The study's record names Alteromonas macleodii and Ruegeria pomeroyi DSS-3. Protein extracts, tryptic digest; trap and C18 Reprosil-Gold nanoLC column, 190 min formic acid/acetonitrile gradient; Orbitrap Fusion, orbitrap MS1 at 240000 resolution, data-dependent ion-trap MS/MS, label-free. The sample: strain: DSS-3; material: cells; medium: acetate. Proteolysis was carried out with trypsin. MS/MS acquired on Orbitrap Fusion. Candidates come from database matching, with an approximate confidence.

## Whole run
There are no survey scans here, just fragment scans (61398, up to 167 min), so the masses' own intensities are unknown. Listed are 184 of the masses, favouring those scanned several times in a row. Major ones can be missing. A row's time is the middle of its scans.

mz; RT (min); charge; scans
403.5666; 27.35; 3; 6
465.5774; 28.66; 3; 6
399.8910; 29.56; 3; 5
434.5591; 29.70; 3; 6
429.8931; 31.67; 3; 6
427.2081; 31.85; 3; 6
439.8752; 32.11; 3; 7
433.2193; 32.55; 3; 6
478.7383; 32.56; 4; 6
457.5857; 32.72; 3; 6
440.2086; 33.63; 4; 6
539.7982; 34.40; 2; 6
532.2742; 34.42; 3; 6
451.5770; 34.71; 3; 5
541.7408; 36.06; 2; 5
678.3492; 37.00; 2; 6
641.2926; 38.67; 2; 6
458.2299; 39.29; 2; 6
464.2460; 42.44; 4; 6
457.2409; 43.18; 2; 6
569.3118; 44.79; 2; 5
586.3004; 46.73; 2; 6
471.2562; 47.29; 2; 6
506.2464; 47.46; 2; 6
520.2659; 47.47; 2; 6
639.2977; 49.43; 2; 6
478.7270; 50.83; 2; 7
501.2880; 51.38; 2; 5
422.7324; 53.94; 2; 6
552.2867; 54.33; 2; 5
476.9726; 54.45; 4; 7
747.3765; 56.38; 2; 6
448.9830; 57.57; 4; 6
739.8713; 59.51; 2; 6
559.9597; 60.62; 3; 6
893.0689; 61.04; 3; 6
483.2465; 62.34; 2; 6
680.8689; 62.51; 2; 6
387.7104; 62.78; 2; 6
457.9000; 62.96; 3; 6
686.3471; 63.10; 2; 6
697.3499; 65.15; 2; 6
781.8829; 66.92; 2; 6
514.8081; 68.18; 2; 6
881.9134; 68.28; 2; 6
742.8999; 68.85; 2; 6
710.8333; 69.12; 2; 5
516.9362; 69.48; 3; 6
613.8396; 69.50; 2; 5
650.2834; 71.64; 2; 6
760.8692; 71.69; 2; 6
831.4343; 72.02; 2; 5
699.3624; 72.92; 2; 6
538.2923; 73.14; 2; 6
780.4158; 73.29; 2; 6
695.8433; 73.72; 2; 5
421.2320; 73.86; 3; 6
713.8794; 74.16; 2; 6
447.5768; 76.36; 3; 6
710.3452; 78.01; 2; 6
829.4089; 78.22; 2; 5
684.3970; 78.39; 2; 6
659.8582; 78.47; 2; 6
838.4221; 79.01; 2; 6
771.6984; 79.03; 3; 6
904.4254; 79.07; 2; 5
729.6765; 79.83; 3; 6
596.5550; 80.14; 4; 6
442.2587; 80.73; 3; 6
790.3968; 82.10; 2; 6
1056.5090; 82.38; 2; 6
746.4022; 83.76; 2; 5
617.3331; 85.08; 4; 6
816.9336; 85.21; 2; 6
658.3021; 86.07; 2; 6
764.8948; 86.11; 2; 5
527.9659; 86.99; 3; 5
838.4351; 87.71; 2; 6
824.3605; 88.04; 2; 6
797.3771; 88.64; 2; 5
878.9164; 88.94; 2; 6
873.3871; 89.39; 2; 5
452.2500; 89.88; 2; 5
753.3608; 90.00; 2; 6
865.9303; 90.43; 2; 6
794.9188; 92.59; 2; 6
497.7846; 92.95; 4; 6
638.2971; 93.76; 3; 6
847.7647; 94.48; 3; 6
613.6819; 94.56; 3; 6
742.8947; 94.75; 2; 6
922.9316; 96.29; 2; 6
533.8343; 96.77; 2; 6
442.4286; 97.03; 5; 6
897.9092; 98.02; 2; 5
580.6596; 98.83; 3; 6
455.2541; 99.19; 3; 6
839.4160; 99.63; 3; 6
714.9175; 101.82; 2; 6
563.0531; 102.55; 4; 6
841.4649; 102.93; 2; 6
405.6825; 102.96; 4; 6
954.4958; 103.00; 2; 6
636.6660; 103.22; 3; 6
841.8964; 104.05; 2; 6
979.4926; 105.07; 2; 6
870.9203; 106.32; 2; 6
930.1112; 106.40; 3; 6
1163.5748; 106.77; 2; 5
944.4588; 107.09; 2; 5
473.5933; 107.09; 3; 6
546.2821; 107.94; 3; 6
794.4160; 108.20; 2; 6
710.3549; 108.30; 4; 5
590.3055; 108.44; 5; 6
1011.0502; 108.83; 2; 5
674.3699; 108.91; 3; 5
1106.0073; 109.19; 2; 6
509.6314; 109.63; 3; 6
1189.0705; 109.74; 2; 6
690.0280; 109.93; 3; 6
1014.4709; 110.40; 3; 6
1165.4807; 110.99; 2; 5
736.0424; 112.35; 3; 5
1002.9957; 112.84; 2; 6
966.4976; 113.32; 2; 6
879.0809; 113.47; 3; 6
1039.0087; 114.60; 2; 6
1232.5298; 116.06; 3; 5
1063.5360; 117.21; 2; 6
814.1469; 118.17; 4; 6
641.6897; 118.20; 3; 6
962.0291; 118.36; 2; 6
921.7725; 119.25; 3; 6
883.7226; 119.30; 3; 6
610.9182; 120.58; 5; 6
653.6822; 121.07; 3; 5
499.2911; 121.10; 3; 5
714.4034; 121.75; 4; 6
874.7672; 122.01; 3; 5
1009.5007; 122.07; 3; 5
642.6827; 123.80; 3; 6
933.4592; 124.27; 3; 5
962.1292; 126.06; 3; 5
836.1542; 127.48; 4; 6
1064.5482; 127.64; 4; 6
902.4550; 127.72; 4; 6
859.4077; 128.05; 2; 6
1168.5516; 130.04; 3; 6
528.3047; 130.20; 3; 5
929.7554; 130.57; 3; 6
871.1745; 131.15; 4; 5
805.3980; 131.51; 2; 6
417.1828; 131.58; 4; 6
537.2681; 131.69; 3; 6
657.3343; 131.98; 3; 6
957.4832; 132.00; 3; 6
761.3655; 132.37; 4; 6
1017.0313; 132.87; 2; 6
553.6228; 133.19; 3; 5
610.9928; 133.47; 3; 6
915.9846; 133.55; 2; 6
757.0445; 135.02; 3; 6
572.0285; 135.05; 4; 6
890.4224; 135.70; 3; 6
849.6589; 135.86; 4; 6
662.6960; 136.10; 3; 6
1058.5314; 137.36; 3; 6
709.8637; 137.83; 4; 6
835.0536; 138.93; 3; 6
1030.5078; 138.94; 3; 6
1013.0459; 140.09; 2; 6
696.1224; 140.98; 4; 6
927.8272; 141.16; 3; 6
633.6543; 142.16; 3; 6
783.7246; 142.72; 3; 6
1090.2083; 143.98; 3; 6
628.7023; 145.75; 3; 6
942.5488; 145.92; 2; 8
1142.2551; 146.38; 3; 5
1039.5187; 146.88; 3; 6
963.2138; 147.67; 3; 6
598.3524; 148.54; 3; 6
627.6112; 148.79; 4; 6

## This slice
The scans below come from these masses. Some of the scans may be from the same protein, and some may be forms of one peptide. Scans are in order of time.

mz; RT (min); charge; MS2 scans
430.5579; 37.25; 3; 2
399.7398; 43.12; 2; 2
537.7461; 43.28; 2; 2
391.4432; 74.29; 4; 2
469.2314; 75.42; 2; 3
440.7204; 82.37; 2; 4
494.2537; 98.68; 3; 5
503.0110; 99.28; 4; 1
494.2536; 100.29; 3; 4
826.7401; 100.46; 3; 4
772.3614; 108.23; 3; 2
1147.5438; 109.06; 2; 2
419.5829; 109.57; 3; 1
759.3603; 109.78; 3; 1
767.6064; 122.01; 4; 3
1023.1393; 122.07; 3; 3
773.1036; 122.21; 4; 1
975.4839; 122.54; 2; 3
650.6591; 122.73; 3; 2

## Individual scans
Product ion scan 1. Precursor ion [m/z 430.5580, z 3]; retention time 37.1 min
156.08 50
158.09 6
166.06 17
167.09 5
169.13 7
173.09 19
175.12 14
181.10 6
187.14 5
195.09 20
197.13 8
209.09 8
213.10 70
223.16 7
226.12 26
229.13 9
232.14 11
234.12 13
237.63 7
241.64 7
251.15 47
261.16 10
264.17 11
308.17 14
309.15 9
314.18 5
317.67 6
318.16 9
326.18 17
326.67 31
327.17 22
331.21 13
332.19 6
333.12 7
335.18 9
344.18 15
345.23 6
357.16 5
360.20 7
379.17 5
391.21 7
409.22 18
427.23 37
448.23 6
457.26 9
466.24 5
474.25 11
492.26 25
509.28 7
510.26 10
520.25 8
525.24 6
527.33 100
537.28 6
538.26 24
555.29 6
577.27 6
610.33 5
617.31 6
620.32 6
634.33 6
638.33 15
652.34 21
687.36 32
Top hit: HIGGGHKQHYR, 90%
Source protein: Large ribosomal subunit protein uL2 (rplB, A0A126PVK0, Alteromonas macleodii)
Peak annotations: [(251.15, "b2"), (687.36, "b7"), (344.18, "b7^2+"), (175.12, "y1"), (308.17, "b3"), (335.18, "b7-18^2+"), (520.25, "y9^2+"), (223.16, "a2"), (158.09, "y1-17")]

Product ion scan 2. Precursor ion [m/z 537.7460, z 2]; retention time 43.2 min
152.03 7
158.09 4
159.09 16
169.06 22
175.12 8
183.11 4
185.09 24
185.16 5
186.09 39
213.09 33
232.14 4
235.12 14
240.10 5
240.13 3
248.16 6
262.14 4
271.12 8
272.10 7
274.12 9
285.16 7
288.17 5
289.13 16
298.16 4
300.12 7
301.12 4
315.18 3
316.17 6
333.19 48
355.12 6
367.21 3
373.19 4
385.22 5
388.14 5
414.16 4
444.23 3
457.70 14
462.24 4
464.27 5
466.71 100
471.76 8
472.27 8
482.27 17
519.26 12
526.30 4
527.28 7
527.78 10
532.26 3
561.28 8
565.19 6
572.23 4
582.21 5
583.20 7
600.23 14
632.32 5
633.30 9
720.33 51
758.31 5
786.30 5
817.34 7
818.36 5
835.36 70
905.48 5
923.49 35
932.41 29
Top hit: AAPDSNGEWK, 99%
Source protein: Glutamate/glutamine/aspartate/asparagine ABC transporter, periplasmic substrate-binding protein (SPO0519, Q5LW24)
Peak annotations: [(466.71, "y8^2+"), (835.36, "y7"), (720.33, "y6"), (333.19, "y2"), (213.09, "int PD"), (932.41, "y8"), (185.09, "int PD-28"), (159.09, "Imm-W"), (457.70, "y8-18^2+"), (600.23, "int PDSNGE"), (519.26, "y4"), (633.30, "y5"), (300.12, "int PDS"), (817.34, "y7-18"), (316.17, "y2-17"), (388.14, "int SNGE"), (301.12, "int NGE"), (414.16, "int PDSN"), (240.13, "b3"), (444.23, "y3-18"), (315.18, "y2-18")]

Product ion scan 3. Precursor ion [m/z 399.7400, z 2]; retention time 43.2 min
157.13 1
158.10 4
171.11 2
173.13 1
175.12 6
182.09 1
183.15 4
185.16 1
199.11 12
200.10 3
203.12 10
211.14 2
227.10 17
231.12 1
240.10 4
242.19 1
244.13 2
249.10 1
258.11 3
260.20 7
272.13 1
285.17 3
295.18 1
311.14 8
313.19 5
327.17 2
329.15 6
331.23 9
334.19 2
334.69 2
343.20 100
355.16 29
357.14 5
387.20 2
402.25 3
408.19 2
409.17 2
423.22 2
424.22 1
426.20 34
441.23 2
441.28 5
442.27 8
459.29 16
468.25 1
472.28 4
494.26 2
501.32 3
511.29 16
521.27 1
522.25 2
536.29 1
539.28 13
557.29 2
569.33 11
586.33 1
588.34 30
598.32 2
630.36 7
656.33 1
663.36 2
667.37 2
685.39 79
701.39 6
Top hit: IPEQALK, 99%
Source protein: Glutamate/glutamine/aspartate/asparagine ABC transporter, ATP-binding protein (SPO0522, Q5LW21)
Peak annotations: [(343.20, "y6^2+"), (685.39, "y6"), (426.20, "int PEQA"), (588.34, "y5"), (355.16, "int PEQ"), (227.10, "int PE"), (511.29, "a5"), (459.29, "y4"), (539.28, "b5"), (199.11, "int PE-28"), (331.23, "y3"), (442.27, "y4-17"), (311.14, "int EQA-18"), (260.20, "y2"), (329.15, "int EQA"), (313.19, "int QAL"), (441.28, "y4-18"), (183.15, "a2"), (240.10, "int EQ-18"), (258.11, "int EQ"), (200.10, "int QA"), (667.37, "y6-18"), (334.19, "y6-18^2+"), (334.69, "y6-17^2+"), (211.14, "b2"), (522.25, "b5-17"), (242.19, "y2-18"), (521.27, "b5-18"), (468.25, "b4")]

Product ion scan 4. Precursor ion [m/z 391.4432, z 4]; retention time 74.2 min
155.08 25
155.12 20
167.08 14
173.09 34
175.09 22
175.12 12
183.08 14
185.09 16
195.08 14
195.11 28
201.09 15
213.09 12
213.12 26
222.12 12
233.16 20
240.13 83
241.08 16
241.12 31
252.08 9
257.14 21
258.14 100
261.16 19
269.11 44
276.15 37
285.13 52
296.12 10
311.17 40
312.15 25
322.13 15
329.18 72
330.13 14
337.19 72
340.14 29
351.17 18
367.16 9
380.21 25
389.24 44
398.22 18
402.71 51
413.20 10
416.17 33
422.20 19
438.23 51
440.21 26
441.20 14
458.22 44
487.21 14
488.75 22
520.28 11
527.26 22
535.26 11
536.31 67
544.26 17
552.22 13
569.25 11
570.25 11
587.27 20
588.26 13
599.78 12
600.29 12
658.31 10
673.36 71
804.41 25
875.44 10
Top hit: KEAEETAMHFLEK, 99%
Source protein: Glutamate/glutamine/aspartate/asparagine ABC transporter, ATP-binding protein (SPO0522, Q5LW21)
Peak annotations: [(258.14, "b2"), (240.13, "b2-18"), (337.19, "y5^2+"), (329.18, "b3"), (673.36, "y5"), (536.31, "y4"), (285.13, "b5-18^2+"), (402.71, "y6^2+"), (438.23, "y7^2+"), (458.22, "b4"), (269.11, "int MH"), (389.24, "y3"), (311.17, "b3-18"), (276.15, "y2"), (173.09, "int TA"), (416.17, "int MHF"), (241.12, "b2-17"), (340.14, "int AMH"), (440.21, "b4-18"), (312.15, "b3-17"), (155.08, "int TA-18"), (804.41, "y6"), (488.75, "y8^2+"), (527.26, "int HFLE"), (233.16, "int FL-28"), (587.27, "b5"), (261.16, "int FL"), (398.22, "int HFL"), (544.26, "y9-18^2+"), (201.09, "int EA"), (487.21, "int AMHF"), (441.20, "b4-17"), (183.08, "int EA-18"), (330.13, "int EAE"), (569.25, "b5-18"), (875.44, "y7")]

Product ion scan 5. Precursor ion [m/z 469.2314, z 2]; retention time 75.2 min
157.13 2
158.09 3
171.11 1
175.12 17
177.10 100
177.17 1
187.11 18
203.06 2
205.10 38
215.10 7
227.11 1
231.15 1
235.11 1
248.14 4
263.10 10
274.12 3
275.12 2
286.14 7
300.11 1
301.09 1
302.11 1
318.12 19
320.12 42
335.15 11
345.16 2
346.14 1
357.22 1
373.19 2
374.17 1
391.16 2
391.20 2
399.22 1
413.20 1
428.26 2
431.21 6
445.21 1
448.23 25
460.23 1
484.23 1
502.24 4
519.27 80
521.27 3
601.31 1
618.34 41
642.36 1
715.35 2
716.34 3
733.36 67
Top hit: GFDVALC[Carbamidomethyl]R, 99%
Source protein: Glutamate/glutamine/aspartate/asparagine ABC transporter, periplasmic substrate-binding protein (SPO0519, Q5LW24)
Peak annotations: [(177.10, "a2"), (519.27, "y4"), (733.36, "y6"), (320.12, "b3"), (618.34, "y5"), (205.10, "b2"), (448.23, "y3"), (318.12, "y2-17"), (187.11, "int DV-28"), (175.12, "y1"), (335.15, "y2"), (263.10, "int FD"), (286.14, "int DVA"), (215.10, "int DV"), (431.21, "y3-17"), (502.24, "y4-17"), (158.09, "y1-17"), (274.12, "int LC[Carbamidomethyl]"), (716.34, "y6-17"), (715.35, "y6-18"), (345.16, "int ALC[Carbamidomethyl]"), (171.11, "int VA"), (399.22, "int DVAL"), (460.23, "prec-18^2+"), (302.11, "b3-18"), (235.11, "int FD-28"), (601.31, "y5-17")]

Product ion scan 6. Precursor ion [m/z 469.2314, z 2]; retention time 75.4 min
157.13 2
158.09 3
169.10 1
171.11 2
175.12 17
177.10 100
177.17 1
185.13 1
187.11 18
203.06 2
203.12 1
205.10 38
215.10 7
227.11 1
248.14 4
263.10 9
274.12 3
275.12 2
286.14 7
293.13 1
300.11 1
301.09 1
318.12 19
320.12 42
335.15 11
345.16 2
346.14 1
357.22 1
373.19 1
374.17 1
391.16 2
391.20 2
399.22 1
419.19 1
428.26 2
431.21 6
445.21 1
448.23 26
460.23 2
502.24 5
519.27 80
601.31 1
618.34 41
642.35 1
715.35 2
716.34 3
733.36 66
Same precursor as scan 5 and at about the same time. The peaks in common include scan 5's b2, b3, y1, y2, y3, y4, y5 and y6.
Top hit: GFDVALC[Carbamidomethyl]R, 99%
Source protein: Glutamate/glutamine/aspartate/asparagine ABC transporter, periplasmic substrate-binding protein (SPO0519, Q5LW24)
Peak annotations: [(177.10, "a2"), (519.27, "y4"), (733.36, "y6"), (320.12, "b3"), (618.34, "y5"), (205.10, "b2"), (448.23, "y3"), (318.12, "y2-17"), (187.11, "int DV-28"), (175.12, "y1"), (335.15, "y2"), (263.10, "int FD"), (286.14, "int DVA"), (215.10, "int DV"), (431.21, "y3-17"), (502.24, "y4-17"), (274.12, "int LC[Carbamidomethyl]"), (716.34, "y6-17"), (158.09, "y1-17"), (345.16, "int ALC[Carbamidomethyl]"), (715.35, "y6-18"), (391.20, "a4"), (171.11, "int VA"), (157.13, "int AL-28"), (460.23, "prec-18^2+"), (601.31, "y5-17"), (419.19, "b4"), (399.22, "int DVAL"), (185.13, "int AL")]

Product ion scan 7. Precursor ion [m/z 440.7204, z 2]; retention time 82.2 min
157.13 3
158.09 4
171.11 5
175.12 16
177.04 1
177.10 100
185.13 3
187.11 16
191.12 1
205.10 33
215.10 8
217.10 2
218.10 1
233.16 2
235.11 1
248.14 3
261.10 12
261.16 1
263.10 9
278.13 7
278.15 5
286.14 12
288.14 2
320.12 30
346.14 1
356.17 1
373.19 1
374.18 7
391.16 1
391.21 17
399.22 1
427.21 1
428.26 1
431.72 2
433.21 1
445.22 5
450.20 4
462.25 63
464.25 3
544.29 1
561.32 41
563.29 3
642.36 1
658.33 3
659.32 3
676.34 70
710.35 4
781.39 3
Against scan 5, the neutral mass is about 57.02 Da lighter. The peaks in common include scan 5's b2, b3 and y1. Shifted by that mass: that scan's y2 to 278.13, y3 to 391.21, y4 to 462.25, y5 to 561.32, y6 to 676.34.
Top hit: GFDVALCR, 99%
Source protein: Glutamate/glutamine/aspartate/asparagine ABC transporter, periplasmic substrate-binding protein (SPO0519, Q5LW24)
Peak annotations: [(177.10, "a2"), (676.34, "y6"), (462.25, "y4"), (561.32, "y5"), (205.10, "b2"), (320.12, "b3"), (391.21, "y3"), (175.12, "y1"), (187.11, "int DV-28"), (261.10, "y2-17"), (286.14, "int DVA"), (263.10, "int FD"), (215.10, "int DV"), (374.18, "y3-17"), (278.13, "y2"), (171.11, "int VA"), (445.22, "y4-17"), (158.09, "y1-17"), (157.13, "int AL-28"), (185.13, "int AL"), (658.33, "y6-18"), (659.32, "y6-17"), (217.10, "int LC"), (288.14, "int ALC"), (431.72, "prec-18^2+"), (399.22, "int DVAL"), (544.29, "y5-17"), (433.21, "int FDVA"), (235.11, "int FD-28")]

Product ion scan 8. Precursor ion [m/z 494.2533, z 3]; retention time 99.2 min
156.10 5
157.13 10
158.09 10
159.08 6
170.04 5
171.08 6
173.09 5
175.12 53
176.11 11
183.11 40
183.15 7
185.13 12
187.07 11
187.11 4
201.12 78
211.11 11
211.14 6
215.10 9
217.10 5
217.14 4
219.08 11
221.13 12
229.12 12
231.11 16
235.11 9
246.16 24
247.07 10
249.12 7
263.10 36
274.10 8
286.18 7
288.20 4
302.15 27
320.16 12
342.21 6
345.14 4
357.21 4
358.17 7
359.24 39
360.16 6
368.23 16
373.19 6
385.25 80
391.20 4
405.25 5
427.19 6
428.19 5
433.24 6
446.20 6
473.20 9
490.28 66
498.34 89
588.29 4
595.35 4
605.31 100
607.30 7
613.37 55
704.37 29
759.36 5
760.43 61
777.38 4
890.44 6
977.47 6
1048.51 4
Top hit: FTALASGEVDMLAR, 99%
Source protein: Glutamate/glutamine/aspartate/asparagine ABC transporter, periplasmic substrate-binding protein (SPO0519, Q5LW24)
Peak annotations: [(605.31, "y5"), (490.28, "y4"), (175.12, "y1"), (359.24, "y3"), (704.37, "y6"), (302.15, "b3-18"), (246.16, "y2"), (231.11, "b2-18"), (221.13, "a2"), (320.16, "b3"), (158.09, "y1-17"), (274.10, "int SGE"), (249.12, "b2"), (286.18, "int TAL"), (977.47, "y9"), (342.21, "y3-17"), (433.24, "b4"), (890.44, "y8"), (360.16, "int DML"), (405.25, "a4"), (759.36, "b8-18"), (777.38, "b8"), (1048.51, "y10"), (357.21, "int TALA"), (345.14, "int ASGE")]

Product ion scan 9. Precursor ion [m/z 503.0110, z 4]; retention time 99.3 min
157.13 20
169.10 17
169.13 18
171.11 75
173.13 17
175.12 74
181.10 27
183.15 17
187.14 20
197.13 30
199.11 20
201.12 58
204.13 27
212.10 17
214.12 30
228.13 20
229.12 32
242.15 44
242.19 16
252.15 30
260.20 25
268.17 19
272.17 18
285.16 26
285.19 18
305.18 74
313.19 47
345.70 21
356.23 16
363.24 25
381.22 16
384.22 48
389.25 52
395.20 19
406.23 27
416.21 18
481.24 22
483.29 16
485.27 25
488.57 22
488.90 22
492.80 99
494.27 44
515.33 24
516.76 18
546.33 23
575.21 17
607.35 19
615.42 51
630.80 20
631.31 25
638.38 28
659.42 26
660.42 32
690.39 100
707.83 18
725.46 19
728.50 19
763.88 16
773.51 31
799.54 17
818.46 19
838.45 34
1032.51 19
Top hit: AVAAAVLGDGNAVEFVPTTGK, carrying a sodium ion in place of a proton (+21.982 Da) at an undetermined site, 90%
Source protein: Glutamate/glutamine/aspartate/asparagine ABC transporter, periplasmic substrate-binding protein (SPO0519, Q5LW24)
Peak annotations: [(171.11, "b2"), (305.18, "y3"), (384.22, "b5"), (313.19, "b4"), (242.15, "b3"), (252.15, "y5^2+"), (214.12, "int AAA"), (204.13, "y2"), (406.23, "y4"), (285.16, "int NAV"), (485.27, "y5-18"), (1032.51, "b12"), (285.19, "a4"), (763.88, "y15^2+"), (483.29, "b6"), (356.23, "a5")]

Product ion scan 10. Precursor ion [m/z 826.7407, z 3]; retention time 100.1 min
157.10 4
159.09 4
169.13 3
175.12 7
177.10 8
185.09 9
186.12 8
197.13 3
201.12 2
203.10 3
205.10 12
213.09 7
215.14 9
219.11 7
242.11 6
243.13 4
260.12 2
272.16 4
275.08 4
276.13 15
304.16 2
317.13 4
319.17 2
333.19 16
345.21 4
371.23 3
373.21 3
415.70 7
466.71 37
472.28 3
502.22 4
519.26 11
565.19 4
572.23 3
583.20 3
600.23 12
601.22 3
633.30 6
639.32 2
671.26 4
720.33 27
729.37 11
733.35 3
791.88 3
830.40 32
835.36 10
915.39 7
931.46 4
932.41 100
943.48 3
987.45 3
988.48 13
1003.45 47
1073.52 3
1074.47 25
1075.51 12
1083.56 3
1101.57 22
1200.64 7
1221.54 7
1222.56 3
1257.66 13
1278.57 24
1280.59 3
Relative to scan 2, this peptide measures about 1403.72 Da heavier. The peaks in common include scan 2's y2, y4, y5, y6, y7, y8 and y8^2+.
Top hit: GKLNC[Carbamidomethyl]GVTTGLVGFAAPDSNGEWK, 99%
Source protein: Glutamate/glutamine/aspartate/asparagine ABC transporter, periplasmic substrate-binding protein (SPO0519, Q5LW24)
Peak annotations: [(932.41, "y8"), (1003.45, "y9"), (466.71, "y8^2+"), (720.33, "y6"), (1074.47, "y10"), (1278.57, "y12"), (1101.57, "b11"), (333.19, "y2"), (276.13, "int GFA"), (988.48, "b10"), (1257.66, "b13"), (205.10, "int GF"), (729.37, "b7"), (519.26, "y4"), (835.36, "y7"), (185.09, "int PD-28"), (177.10, "int GF-28"), (186.12, "b2"), (1200.64, "b12"), (915.39, "y8-17"), (219.11, "int FA"), (213.09, "int PD"), (1221.54, "y11"), (633.30, "y5"), (242.11, "int TTG-18"), (157.10, "int GV"), (159.09, "Imm-W"), (275.08, "int NC[Carbamidomethyl]"), (317.13, "int C[Carbamidomethyl]GV"), (272.16, "int TGL"), (931.46, "b9"), (502.22, "y9^2+"), (371.23, "int TGLV"), (203.10, "int TT"), (373.21, "int TTGL"), (1083.56, "b11-18"), (1073.52, "b22^2+"), (260.12, "int TTG"), (201.12, "int VT")]

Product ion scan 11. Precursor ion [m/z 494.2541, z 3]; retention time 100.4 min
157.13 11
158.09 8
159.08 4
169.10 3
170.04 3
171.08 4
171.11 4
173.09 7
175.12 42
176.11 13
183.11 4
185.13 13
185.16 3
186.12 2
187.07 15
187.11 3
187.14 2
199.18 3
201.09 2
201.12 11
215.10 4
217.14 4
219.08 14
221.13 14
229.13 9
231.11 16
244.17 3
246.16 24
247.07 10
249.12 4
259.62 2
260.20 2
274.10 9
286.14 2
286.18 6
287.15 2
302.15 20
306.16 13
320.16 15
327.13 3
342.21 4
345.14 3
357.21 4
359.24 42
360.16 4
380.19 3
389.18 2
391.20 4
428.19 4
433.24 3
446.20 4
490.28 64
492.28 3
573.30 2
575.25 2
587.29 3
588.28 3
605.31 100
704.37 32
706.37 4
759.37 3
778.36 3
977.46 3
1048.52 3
Same precursor as scan 8. Recurring here: that scan's y1, y2, y3, y4, y5, y6, y9 and y10.
Top hit: FTALASGEVDMLAR, 99%
Source protein: Glutamate/glutamine/aspartate/asparagine ABC transporter, periplasmic substrate-binding protein (SPO0519, Q5LW24)
Peak annotations: [(605.31, "y5"), (490.28, "y4"), (359.24, "y3"), (175.12, "y1"), (704.37, "y6"), (246.16, "y2"), (302.15, "b3-18"), (231.11, "b2-18"), (320.16, "b3"), (187.07, "int GE"), (221.13, "a2"), (219.08, "int DM-28"), (185.13, "int AL"), (157.13, "int AL-28"), (247.07, "int DM"), (274.10, "int SGE"), (229.13, "y2-17"), (158.09, "y1-17"), (173.09, "int TA"), (286.18, "int TAL"), (159.08, "int AS"), (215.10, "int VD"), (357.21, "int TALA"), (249.12, "b2"), (342.21, "y3-17"), (360.16, "int DML"), (977.46, "y9"), (1048.52, "y10"), (433.24, "b4"), (587.29, "y5-18"), (187.11, "int VD-28"), (345.14, "int ASGE"), (759.37, "b8-18"), (588.28, "y5-17"), (573.30, "b6-18"), (286.14, "int GEV")]

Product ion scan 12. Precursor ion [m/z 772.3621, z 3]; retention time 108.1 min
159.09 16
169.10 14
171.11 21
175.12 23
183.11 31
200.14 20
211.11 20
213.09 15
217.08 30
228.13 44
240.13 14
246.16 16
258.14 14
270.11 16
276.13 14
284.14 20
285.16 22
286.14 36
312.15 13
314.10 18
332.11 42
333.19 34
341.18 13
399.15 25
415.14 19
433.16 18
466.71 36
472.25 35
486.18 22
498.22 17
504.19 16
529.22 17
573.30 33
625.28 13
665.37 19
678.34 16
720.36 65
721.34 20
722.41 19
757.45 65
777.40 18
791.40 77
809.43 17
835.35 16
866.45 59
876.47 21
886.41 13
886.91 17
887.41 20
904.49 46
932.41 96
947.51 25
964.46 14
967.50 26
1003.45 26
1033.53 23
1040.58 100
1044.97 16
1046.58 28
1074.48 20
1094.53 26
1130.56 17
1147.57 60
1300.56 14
Top hit: unknown

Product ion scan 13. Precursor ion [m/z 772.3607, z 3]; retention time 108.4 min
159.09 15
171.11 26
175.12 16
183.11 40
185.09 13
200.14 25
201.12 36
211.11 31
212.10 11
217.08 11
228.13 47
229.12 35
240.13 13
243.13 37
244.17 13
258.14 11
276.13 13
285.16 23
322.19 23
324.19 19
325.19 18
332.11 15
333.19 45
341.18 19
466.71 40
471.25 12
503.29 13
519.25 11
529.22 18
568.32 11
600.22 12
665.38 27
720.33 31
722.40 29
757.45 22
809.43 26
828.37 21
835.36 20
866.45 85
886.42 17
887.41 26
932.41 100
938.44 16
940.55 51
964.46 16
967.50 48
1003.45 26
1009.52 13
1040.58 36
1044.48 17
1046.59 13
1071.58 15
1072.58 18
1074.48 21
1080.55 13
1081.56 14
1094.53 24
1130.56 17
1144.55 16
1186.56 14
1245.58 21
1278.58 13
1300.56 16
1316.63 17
Top hit: no reliable match

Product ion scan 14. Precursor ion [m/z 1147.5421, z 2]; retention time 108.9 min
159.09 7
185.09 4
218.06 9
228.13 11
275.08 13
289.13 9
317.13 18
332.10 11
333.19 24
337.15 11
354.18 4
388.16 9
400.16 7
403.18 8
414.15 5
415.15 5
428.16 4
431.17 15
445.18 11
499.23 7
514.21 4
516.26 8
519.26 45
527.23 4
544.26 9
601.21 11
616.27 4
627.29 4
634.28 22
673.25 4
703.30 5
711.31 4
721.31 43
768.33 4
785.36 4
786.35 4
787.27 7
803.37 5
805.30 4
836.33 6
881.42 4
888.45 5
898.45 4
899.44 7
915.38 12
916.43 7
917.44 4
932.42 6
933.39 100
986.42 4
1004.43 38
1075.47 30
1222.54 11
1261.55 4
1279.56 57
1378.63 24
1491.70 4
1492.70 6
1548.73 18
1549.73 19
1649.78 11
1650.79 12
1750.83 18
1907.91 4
Top hit: LNC[Carbamidomethyl]GVTTGLVGFAAPDSN[Deamidated]GEWK, 99%
Source protein: Glutamate/glutamine/aspartate/asparagine ABC transporter, periplasmic substrate-binding protein (SPO0519, Q5LW24)
Peak annotations: [(933.39, "y8"), (1279.56, "y12"), (519.26, "y4"), (721.31, "y6"), (1004.43, "y9"), (1075.47, "y10"), (1378.63, "y13"), (333.19, "y2"), (634.28, "y5"), (1549.73, "y15 isotope"), (317.13, "int C[Carbamidomethyl]GV"), (1548.73, "y15"), (1750.83, "y17"), (431.17, "int NC[Carbamidomethyl]GV"), (275.08, "int NC[Carbamidomethyl]"), (1650.79, "y16 isotope"), (915.38, "y8-18"), (332.10, "int NC[Carbamidomethyl]G"), (228.13, "b2"), (1222.54, "y11"), (1649.78, "y16"), (601.21, "int PDSN[Deamidated]GE"), (445.18, "b4"), (544.26, "b5"), (218.06, "int C[Carbamidomethyl]G"), (388.16, "b3"), (516.26, "a5"), (159.09, "Imm-W"), (1492.70, "y14 isotope"), (415.15, "int PDSN[Deamidated]"), (803.37, "b8"), (703.30, "y6-18"), (527.23, "b5-17"), (627.29, "b6-18"), (428.16, "b4-17"), (786.35, "b8-17"), (898.45, "b9-18"), (1261.55, "y12-18"), (1491.70, "y14"), (986.42, "y9-18"), (785.36, "b8-18")]

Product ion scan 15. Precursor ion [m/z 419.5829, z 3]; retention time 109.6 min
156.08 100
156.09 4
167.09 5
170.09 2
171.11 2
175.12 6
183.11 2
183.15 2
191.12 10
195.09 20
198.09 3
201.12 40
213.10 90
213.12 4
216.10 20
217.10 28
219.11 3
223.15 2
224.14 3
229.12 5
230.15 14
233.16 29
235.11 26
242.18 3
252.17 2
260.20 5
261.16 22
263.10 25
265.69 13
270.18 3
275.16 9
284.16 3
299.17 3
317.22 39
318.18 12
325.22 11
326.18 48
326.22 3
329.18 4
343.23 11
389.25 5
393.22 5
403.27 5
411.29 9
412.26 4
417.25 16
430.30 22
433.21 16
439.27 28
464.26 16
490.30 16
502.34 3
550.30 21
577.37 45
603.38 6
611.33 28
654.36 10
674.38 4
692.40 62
Top hit: TKLFLSQILGH, 99%
Source protein: Glutamate/glutamine/aspartate/asparagine ABC transporter, ATP-binding protein (SPO0522, Q5LW21)
Peak annotations: [(156.08, "y1"), (213.10, "y2"), (326.18, "y3"), (439.27, "y4"), (550.30, "y5-17"), (195.09, "y2-18"), (490.30, "b4"), (230.15, "b2"), (325.22, "b3-18"), (343.23, "b3"), (654.36, "y6"), (603.38, "b5"), (389.25, "int KLF"), (329.18, "int LSQ"), (412.26, "int QILG"), (502.34, "int KLFL")]

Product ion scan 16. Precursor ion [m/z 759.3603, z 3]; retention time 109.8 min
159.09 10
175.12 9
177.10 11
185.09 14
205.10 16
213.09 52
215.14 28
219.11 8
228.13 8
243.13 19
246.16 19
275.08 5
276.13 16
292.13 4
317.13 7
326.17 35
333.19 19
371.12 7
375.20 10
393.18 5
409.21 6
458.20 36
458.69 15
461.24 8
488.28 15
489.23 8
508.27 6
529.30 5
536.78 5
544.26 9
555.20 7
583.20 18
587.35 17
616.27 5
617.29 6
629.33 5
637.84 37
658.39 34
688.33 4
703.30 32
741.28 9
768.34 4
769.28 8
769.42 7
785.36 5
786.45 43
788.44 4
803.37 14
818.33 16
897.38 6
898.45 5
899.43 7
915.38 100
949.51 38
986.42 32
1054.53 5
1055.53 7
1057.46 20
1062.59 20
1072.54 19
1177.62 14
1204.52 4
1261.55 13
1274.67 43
Relative to scan 14, this peptide measures about 18.01 Da lighter. Shared peaks include scan 14's b2, b5, b8 and y2. Moved by the same mass: that scan's y5 to 616.27, y6 to 703.30, y8 to 915.38, y9 to 986.42, y10 to 1057.46.
Top hit: LNC[Carbamidomethyl]GVTTGLVGFAAPDSN[Ammonia-loss]GEWK, 70%; else anything else, 30%
Source protein: Glutamate/glutamine/aspartate/asparagine ABC transporter, periplasmic substrate-binding protein (SPO0519, Q5LW24), if the peptide is right
Peak annotations: [(915.38, "y8"), (458.20, "y8^2+"), (986.42, "y9"), (703.30, "y6"), (1057.46, "y10"), (333.19, "y2"), (1072.54, "b11"), (583.20, "int PDSN[Ammonia-loss]GE"), (818.33, "y7"), (276.13, "int GFA"), (803.37, "b8"), (1261.55, "y12"), (375.20, "int VGFA"), (159.09, "Imm-W"), (544.26, "b5"), (228.13, "b2"), (371.12, "int SN[Ammonia-loss]GE"), (1055.53, "b11-17"), (317.13, "int C[Carbamidomethyl]GV"), (899.43, "b9-17"), (897.38, "y8-18"), (785.36, "b8-18"), (898.45, "b9-18"), (616.27, "y5"), (1054.53, "b11-18"), (1204.52, "y11")]

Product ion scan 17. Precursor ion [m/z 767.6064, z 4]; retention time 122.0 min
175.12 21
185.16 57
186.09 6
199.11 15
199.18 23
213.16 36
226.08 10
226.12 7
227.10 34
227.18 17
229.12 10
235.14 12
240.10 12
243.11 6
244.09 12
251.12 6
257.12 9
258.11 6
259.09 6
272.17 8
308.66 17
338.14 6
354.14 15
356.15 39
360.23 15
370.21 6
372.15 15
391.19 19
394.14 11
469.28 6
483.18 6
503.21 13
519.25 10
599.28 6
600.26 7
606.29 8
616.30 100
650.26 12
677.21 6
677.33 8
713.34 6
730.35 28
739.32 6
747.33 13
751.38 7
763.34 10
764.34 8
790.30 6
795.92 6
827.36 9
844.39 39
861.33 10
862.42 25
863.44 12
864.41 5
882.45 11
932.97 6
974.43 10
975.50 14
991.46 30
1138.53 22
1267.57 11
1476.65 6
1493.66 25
Top hit: VIFMDAGQIVEQNEPEEFFNNPQSER, 99%
Source protein: Glutamate/glutamine/aspartate/asparagine ABC transporter, ATP-binding protein (SPO0522, Q5LW21)
Peak annotations: [(616.30, "y5"), (185.16, "a2"), (844.39, "y7"), (356.15, "int EPE"), (213.16, "b2"), (227.10, "int EP"), (991.46, "y8"), (730.35, "y6"), (1493.66, "y12"), (1138.53, "y9"), (175.12, "y1"), (391.19, "y3"), (308.66, "y5^2+"), (372.15, "int EQN"), (354.14, "int EQN-18"), (360.23, "b3"), (199.11, "int EP-28"), (975.50, "b9"), (747.33, "y12^2+"), (503.21, "int PEEF"), (244.09, "int NE"), (240.10, "int EQ-18"), (1267.57, "y10"), (394.14, "int FMD"), (763.34, "prec-17^4+"), (519.25, "y4"), (226.08, "int NE-18"), (229.12, "int VE"), (974.43, "y8-17"), (827.36, "y7-17"), (257.12, "int AGQ"), (677.33, "b6"), (606.29, "b5"), (226.12, "int PQ"), (258.11, "int EQ"), (338.14, "int EPE-18"), (243.11, "int QN"), (259.09, "int EE"), (186.09, "int GQ"), (251.12, "y4-18^2+"), (1476.65, "y12-17"), (370.21, "int AGQI"), (599.28, "y5-17")]

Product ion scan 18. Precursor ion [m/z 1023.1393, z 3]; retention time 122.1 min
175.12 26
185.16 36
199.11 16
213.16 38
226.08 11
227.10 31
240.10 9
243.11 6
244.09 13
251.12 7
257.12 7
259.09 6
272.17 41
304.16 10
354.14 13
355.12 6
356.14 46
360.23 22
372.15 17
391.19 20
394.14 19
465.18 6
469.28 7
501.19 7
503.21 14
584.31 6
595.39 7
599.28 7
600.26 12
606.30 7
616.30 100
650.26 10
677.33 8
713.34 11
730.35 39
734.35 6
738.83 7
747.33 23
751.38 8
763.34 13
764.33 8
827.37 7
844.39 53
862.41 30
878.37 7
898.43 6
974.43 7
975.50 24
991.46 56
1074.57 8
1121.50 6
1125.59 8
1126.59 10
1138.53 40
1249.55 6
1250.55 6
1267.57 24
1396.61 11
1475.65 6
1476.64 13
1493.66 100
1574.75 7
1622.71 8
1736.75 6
Same neutral mass as scan 17, in a different charge state and at about the same time. The peaks in common include scan 17's y5, y6, y7, y8, y9, y10, y12 and y12^2+.
Top hit: VIFMDAGQIVEQNEPEEFFNNPQSER, 99%
Source protein: Glutamate/glutamine/aspartate/asparagine ABC transporter, ATP-binding protein (SPO0522, Q5LW21)
Peak annotations: [(1493.66, "y12"), (616.30, "y5"), (991.46, "y8"), (844.39, "y7"), (356.14, "int EPE"), (1138.53, "y9"), (730.35, "y6"), (213.16, "b2"), (185.16, "a2"), (227.10, "int EP"), (862.41, "b8"), (175.12, "y1"), (975.50, "b9"), (1267.57, "y10"), (747.33, "y12^2+"), (360.23, "b3"), (391.19, "y3"), (394.14, "int FMD"), (372.15, "int EQN"), (199.11, "int EP-28"), (503.21, "int PEEF"), (244.09, "int NE"), (1476.64, "y12-17"), (354.14, "int EQN-18"), (1396.61, "y11"), (226.08, "int NE-18"), (304.16, "y2"), (1074.57, "b10"), (677.33, "b6"), (1622.71, "y13"), (827.37, "y7-17"), (738.83, "y12-17^2+"), (257.12, "int AGQ"), (501.19, "int EQNE"), (606.30, "b5"), (599.28, "y5-17"), (974.43, "y8-17"), (251.12, "y4-18^2+"), (1574.75, "b14"), (465.18, "int FMDA"), (243.11, "int QN"), (1121.50, "y9-17"), (1250.55, "y10-17"), (1736.75, "y14"), (1475.65, "y12-18"), (734.35, "b7"), (259.09, "int EE"), (1249.55, "y10-18")]

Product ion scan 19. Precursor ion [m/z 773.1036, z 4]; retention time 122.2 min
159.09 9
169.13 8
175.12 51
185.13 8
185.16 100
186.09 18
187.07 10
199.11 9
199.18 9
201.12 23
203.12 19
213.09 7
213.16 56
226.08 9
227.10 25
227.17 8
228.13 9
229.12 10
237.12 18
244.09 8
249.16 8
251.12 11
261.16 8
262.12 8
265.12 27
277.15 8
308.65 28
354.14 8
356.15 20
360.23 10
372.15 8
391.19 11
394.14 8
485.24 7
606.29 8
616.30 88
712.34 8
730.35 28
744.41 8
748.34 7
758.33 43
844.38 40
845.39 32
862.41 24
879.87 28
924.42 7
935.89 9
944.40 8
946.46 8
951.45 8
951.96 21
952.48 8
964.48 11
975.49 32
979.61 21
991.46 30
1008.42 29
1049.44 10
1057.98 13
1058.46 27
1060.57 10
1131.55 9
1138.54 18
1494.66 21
Against scan 17, the neutral mass is about 21.99 Da heavier. Recurring here: scan 17's b9, y1, y3, y5, y5^2+, y6, y8 and y9. Moved by the same mass, divided by the ion's charge: scan 17's y12^2+ to 758.33.
Top hit: VIFMDAGQIVEQNEPEEFFNNPQSER + a sodium ion in place of a proton (+21.982 Da) (site open), 90%
Source protein: Glutamate/glutamine/aspartate/asparagine ABC transporter, ATP-binding protein (SPO0522, Q5LW21)
Peak annotations: [(185.16, "a2"), (616.30, "y5"), (213.16, "b2"), (175.12, "y1"), (758.33, "y12^2+"), (975.49, "b9"), (845.39, "b8-17"), (991.46, "y8"), (1008.42, "y16^2+"), (308.65, "y5^2+"), (730.35, "y6"), (879.87, "y14^2+"), (227.10, "int EP"), (862.41, "b8"), (201.12, "int VE-28"), (1138.54, "y9"), (186.09, "int GQ"), (251.12, "y4-18^2+"), (391.19, "y3"), (229.12, "int VE"), (360.23, "b3"), (1049.44, "y17-17^2+"), (187.07, "int DA"), (226.08, "int NE-18"), (199.11, "int EP-28"), (712.34, "y6-18"), (354.14, "int EQN-18"), (606.29, "b5"), (261.16, "int IF"), (244.09, "int NE"), (394.14, "int FMD"), (262.12, "int FN"), (372.15, "int EQN")]

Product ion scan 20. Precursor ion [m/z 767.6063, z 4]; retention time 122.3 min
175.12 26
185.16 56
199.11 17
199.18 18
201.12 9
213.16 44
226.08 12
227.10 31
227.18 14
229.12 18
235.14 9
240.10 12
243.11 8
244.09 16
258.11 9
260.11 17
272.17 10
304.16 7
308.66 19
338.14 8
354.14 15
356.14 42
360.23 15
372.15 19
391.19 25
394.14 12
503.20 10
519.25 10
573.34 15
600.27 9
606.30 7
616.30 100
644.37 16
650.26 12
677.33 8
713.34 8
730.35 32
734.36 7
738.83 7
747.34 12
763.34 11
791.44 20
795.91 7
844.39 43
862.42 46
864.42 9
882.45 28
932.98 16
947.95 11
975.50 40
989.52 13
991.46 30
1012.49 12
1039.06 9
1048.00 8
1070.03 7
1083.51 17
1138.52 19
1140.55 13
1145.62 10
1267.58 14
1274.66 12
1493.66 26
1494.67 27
The same neutral mass as scan 18, at another charge and at about the same time. Shared peaks include that scan's y5, y6, y7, y8, y9, y10, y12 and y12^2+.
Top hit: VIFMDAGQIVEQNEPEEFFNNPQSER, 99%
Source protein: Glutamate/glutamine/aspartate/asparagine ABC transporter, ATP-binding protein (SPO0522, Q5LW21)
Peak annotations: [(616.30, "y5"), (185.16, "a2"), (862.42, "b8"), (213.16, "b2"), (844.39, "y7"), (356.14, "int EPE"), (975.50, "b9"), (730.35, "y6"), (227.10, "int EP"), (991.46, "y8"), (1494.67, "y12 isotope"), (175.12, "y1"), (1493.66, "y12"), (391.19, "y3"), (1138.52, "y9"), (372.15, "int EQN"), (308.66, "y5^2+"), (229.12, "int VE"), (199.11, "int EP-28"), (244.09, "int NE"), (354.14, "int EQN-18"), (360.23, "b3"), (1267.58, "y10"), (394.14, "int FMD"), (747.34, "y12^2+"), (226.08, "int NE-18"), (240.10, "int EQ-18"), (763.34, "prec-17^4+"), (519.25, "y4"), (258.11, "int EQ"), (201.12, "int VE-28"), (243.11, "int QN"), (677.33, "b6"), (338.14, "int EPE-18"), (738.83, "y12-17^2+"), (606.30, "b5"), (304.16, "y2"), (734.36, "b7")]

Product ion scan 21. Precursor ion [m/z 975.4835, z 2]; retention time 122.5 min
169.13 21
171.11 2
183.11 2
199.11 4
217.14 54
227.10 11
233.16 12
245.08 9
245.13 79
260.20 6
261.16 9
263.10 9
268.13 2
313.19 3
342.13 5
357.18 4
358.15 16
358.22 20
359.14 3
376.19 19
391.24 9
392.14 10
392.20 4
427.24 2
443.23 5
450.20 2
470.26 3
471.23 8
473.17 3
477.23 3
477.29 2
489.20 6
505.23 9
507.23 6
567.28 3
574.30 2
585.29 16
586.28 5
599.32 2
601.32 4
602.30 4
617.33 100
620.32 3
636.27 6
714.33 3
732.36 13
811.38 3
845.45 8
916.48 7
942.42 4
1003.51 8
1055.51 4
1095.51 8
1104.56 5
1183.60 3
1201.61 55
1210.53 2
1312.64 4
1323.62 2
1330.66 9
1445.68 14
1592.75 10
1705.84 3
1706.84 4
Top hit: IMLFDEPTSALDPEMIK, 99%
Source protein: Glutamate/glutamine/aspartate/asparagine ABC transporter, ATP-binding protein (SPO0522, Q5LW21)
Peak annotations: [(617.33, "y5"), (245.13, "b2"), (1201.61, "y11"), (217.14, "a2"), (358.22, "b3"), (376.19, "int LFD"), (585.29, "int PTSALD"), (358.15, "int PEM"), (1445.68, "y13"), (732.36, "y6"), (233.16, "int LF-28"), (227.10, "int EP"), (392.14, "int FDE"), (1592.75, "y14"), (245.08, "int DE"), (391.24, "y3"), (505.23, "int LFDE"), (263.10, "int FD"), (1330.66, "y12"), (261.16, "int LF"), (845.45, "y7"), (471.23, "int PEMI"), (1003.51, "y9"), (916.48, "y8"), (489.20, "int FDEP"), (507.23, "int MLFD"), (260.20, "y2"), (1104.56, "y10"), (342.13, "int DEP"), (392.20, "int MLF"), (199.11, "int PT"), (601.32, "y11^2+"), (602.30, "b5-18"), (1706.84, "y15 isotope"), (357.18, "int PTSA"), (1312.64, "y12-18"), (620.32, "b5"), (1705.84, "y15"), (1183.60, "y11-18"), (470.26, "int PTSAL"), (473.17, "int DPEM"), (599.32, "y5-18"), (171.11, "int PT-28")]

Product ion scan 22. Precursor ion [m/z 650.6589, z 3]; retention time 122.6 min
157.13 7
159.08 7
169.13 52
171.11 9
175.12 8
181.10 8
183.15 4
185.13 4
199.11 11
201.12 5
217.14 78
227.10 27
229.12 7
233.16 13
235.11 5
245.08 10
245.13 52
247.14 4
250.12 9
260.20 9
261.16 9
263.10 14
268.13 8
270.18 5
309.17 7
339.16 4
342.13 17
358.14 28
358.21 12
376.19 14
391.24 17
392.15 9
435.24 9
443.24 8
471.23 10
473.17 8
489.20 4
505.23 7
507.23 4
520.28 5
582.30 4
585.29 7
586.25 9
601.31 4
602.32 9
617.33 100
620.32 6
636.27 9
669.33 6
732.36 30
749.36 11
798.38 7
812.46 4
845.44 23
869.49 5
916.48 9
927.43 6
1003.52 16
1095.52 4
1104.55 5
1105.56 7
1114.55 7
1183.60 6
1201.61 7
Same neutral mass as scan 21, at another charge and at about the same time. Recurring here: that scan's y5, y6, y7, y8, y9, y10, y11 and y11^2+.
Top hit: IMLFDEPTSALDPEMIK, 99%
Source protein: Glutamate/glutamine/aspartate/asparagine ABC transporter, ATP-binding protein (SPO0522, Q5LW21)
Peak annotations: [(617.33, "y5"), (217.14, "a2"), (245.13, "b2"), (732.36, "y6"), (358.14, "int PEM"), (227.10, "int EP"), (845.44, "y7"), (342.13, "int DEP"), (391.24, "y3"), (1003.52, "y9"), (376.19, "int LFD"), (263.10, "int FD"), (233.16, "int LF-28"), (358.21, "b3"), (199.11, "int PT"), (749.36, "b6"), (245.08, "int DE"), (471.23, "int PEMI"), (261.16, "int LF"), (916.48, "y8"), (260.20, "y2"), (171.11, "int PT-28"), (392.15, "int FDE"), (181.10, "int PT-18"), (473.17, "int DPEM"), (309.17, "y5^2+"), (585.29, "int PTSALD"), (505.23, "int LFDE"), (159.08, "int SA"), (1201.61, "y11"), (1105.56, "y10 isotope"), (229.12, "int LD"), (157.13, "int AL-28"), (1183.60, "y11-18"), (201.12, "int LD-28"), (1104.55, "y10"), (520.28, "y4"), (235.11, "int FD-28"), (601.31, "y11^2+"), (185.13, "int AL"), (507.23, "int MLFD")]
Probably mixed in: GVLMQVLDPAEESFPYR (3+), giving y1 175.12, b3 270.18, y3 435.24, y4 582.30, y5 669.33, y6 798.38, y7 927.43, y9 1095.52

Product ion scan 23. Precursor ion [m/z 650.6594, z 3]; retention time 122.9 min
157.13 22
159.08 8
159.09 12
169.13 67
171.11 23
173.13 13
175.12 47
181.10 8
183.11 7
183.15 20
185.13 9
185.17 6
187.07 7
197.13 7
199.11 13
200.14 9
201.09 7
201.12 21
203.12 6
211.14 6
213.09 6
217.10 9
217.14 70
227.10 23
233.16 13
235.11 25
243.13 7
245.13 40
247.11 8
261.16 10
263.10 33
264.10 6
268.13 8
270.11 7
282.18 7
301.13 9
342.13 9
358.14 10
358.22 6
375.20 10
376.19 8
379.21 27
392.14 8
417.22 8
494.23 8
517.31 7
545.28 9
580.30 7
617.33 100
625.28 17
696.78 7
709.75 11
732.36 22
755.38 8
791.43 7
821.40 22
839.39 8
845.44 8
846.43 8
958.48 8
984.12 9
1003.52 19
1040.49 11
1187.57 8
Same precursor as scan 22 and at about the same time. Shared peaks include scan 22's b2, b3, y5, y6, y7 and y9.
Top hit: IMLFDEPTSALDPEMIK, 90%
Source protein: Glutamate/glutamine/aspartate/asparagine ABC transporter, ATP-binding protein (SPO0522, Q5LW21)
Peak annotations: [(617.33, "y5"), (217.14, "a2"), (245.13, "b2"), (732.36, "y6"), (1003.52, "y9"), (358.14, "int PEM"), (342.13, "int DEP"), (846.43, "y7 isotope"), (376.19, "int LFD"), (845.44, "y7"), (392.14, "int FDE"), (358.22, "b3")]

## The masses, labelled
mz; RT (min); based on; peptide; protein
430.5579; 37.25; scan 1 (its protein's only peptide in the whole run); HIGGGHKQHYR; rplB (rests on one peptide)
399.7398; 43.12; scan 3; IPEQALK; Glutamate/glutamine/aspartate/asparagine ABC transporter, ATP-binding protein (Q5LW21)
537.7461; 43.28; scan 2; AAPDSNGEWK; Glutamate/glutamine/aspartate/asparagine ABC transporter, periplasmic substrate-binding protein (Q5LW24)
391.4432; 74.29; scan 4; KEAEETAMHFLEK; Glutamate/glutamine/aspartate/asparagine ABC transporter, ATP-binding protein (Q5LW21)
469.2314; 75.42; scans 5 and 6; GFDVALC[Carbamidomethyl]R; Glutamate/glutamine/aspartate/asparagine ABC transporter, periplasmic substrate-binding protein (Q5LW24)
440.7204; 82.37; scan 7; GFDVALCR; Glutamate/glutamine/aspartate/asparagine ABC transporter, periplasmic substrate-binding protein (Q5LW24)
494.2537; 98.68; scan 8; FTALASGEVDMLAR; Glutamate/glutamine/aspartate/asparagine ABC transporter, periplasmic substrate-binding protein (Q5LW24)
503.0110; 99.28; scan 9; AVAAAVLGDGNAVEFVPTTGK with a sodium ion in place of a proton (+21.982 Da) (unlocalised); Glutamate/glutamine/aspartate/asparagine ABC transporter, periplasmic substrate-binding protein (Q5LW24)
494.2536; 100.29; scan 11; FTALASGEVDMLAR; Glutamate/glutamine/aspartate/asparagine ABC transporter, periplasmic substrate-binding protein (Q5LW24)
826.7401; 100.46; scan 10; GKLNC[Carbamidomethyl]GVTTGLVGFAAPDSNGEWK; Glutamate/glutamine/aspartate/asparagine ABC transporter, periplasmic substrate-binding protein (Q5LW24)
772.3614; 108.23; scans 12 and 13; no label; -
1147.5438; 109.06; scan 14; LNC[Carbamidomethyl]GVTTGLVGFAAPDSN[Deamidated]GEWK; Glutamate/glutamine/aspartate/asparagine ABC transporter, periplasmic substrate-binding protein (Q5LW24)
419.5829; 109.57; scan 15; TKLFLSQILGH; Glutamate/glutamine/aspartate/asparagine ABC transporter, ATP-binding protein (Q5LW21)
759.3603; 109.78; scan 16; LNC[Carbamidomethyl]GVTTGLVGFAAPDSN[Ammonia-loss]GEWK (uncertain); Glutamate/glutamine/aspartate/asparagine ABC transporter, periplasmic substrate-binding protein (Q5LW24), if the peptide is right
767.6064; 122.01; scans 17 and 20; VIFMDAGQIVEQNEPEEFFNNPQSER; Glutamate/glutamine/aspartate/asparagine ABC transporter, ATP-binding protein (Q5LW21)
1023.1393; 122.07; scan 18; VIFMDAGQIVEQNEPEEFFNNPQSER; Glutamate/glutamine/aspartate/asparagine ABC transporter, ATP-binding protein (Q5LW21)
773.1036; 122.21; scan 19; VIFMDAGQIVEQNEPEEFFNNPQSER with a sodium ion in place of a proton (+21.982 Da); the site is not settled; Glutamate/glutamine/aspartate/asparagine ABC transporter, ATP-binding protein (Q5LW21)
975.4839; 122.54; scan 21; IMLFDEPTSALDPEMIK; Glutamate/glutamine/aspartate/asparagine ABC transporter, ATP-binding protein (Q5LW21)
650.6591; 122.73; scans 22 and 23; IMLFDEPTSALDPEMIK; Glutamate/glutamine/aspartate/asparagine ABC transporter, ATP-binding protein (Q5LW21)

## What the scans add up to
- Scans 2, 5, 6, 7, 8, 9, 10, 11 and 14: 6 peptides of Glutamate/glutamine/aspartate/asparagine ABC transporter, periplasmic substrate-binding protein (SPO0519, Q5LW24). These scans cover residues 74-126 and 129-142 of its 380 residues. Scan 16 may belong here too.
- Scans 3, 4, 15, 17, 18, 19, 20, 21, 22 and 23: 5 peptides of Glutamate/glutamine/aspartate/asparagine ABC transporter, ATP-binding protein (SPO0522, Q5LW21). These scans cover residues 132-144, 147-153, 178-194 and 227-263 of its 263 residues.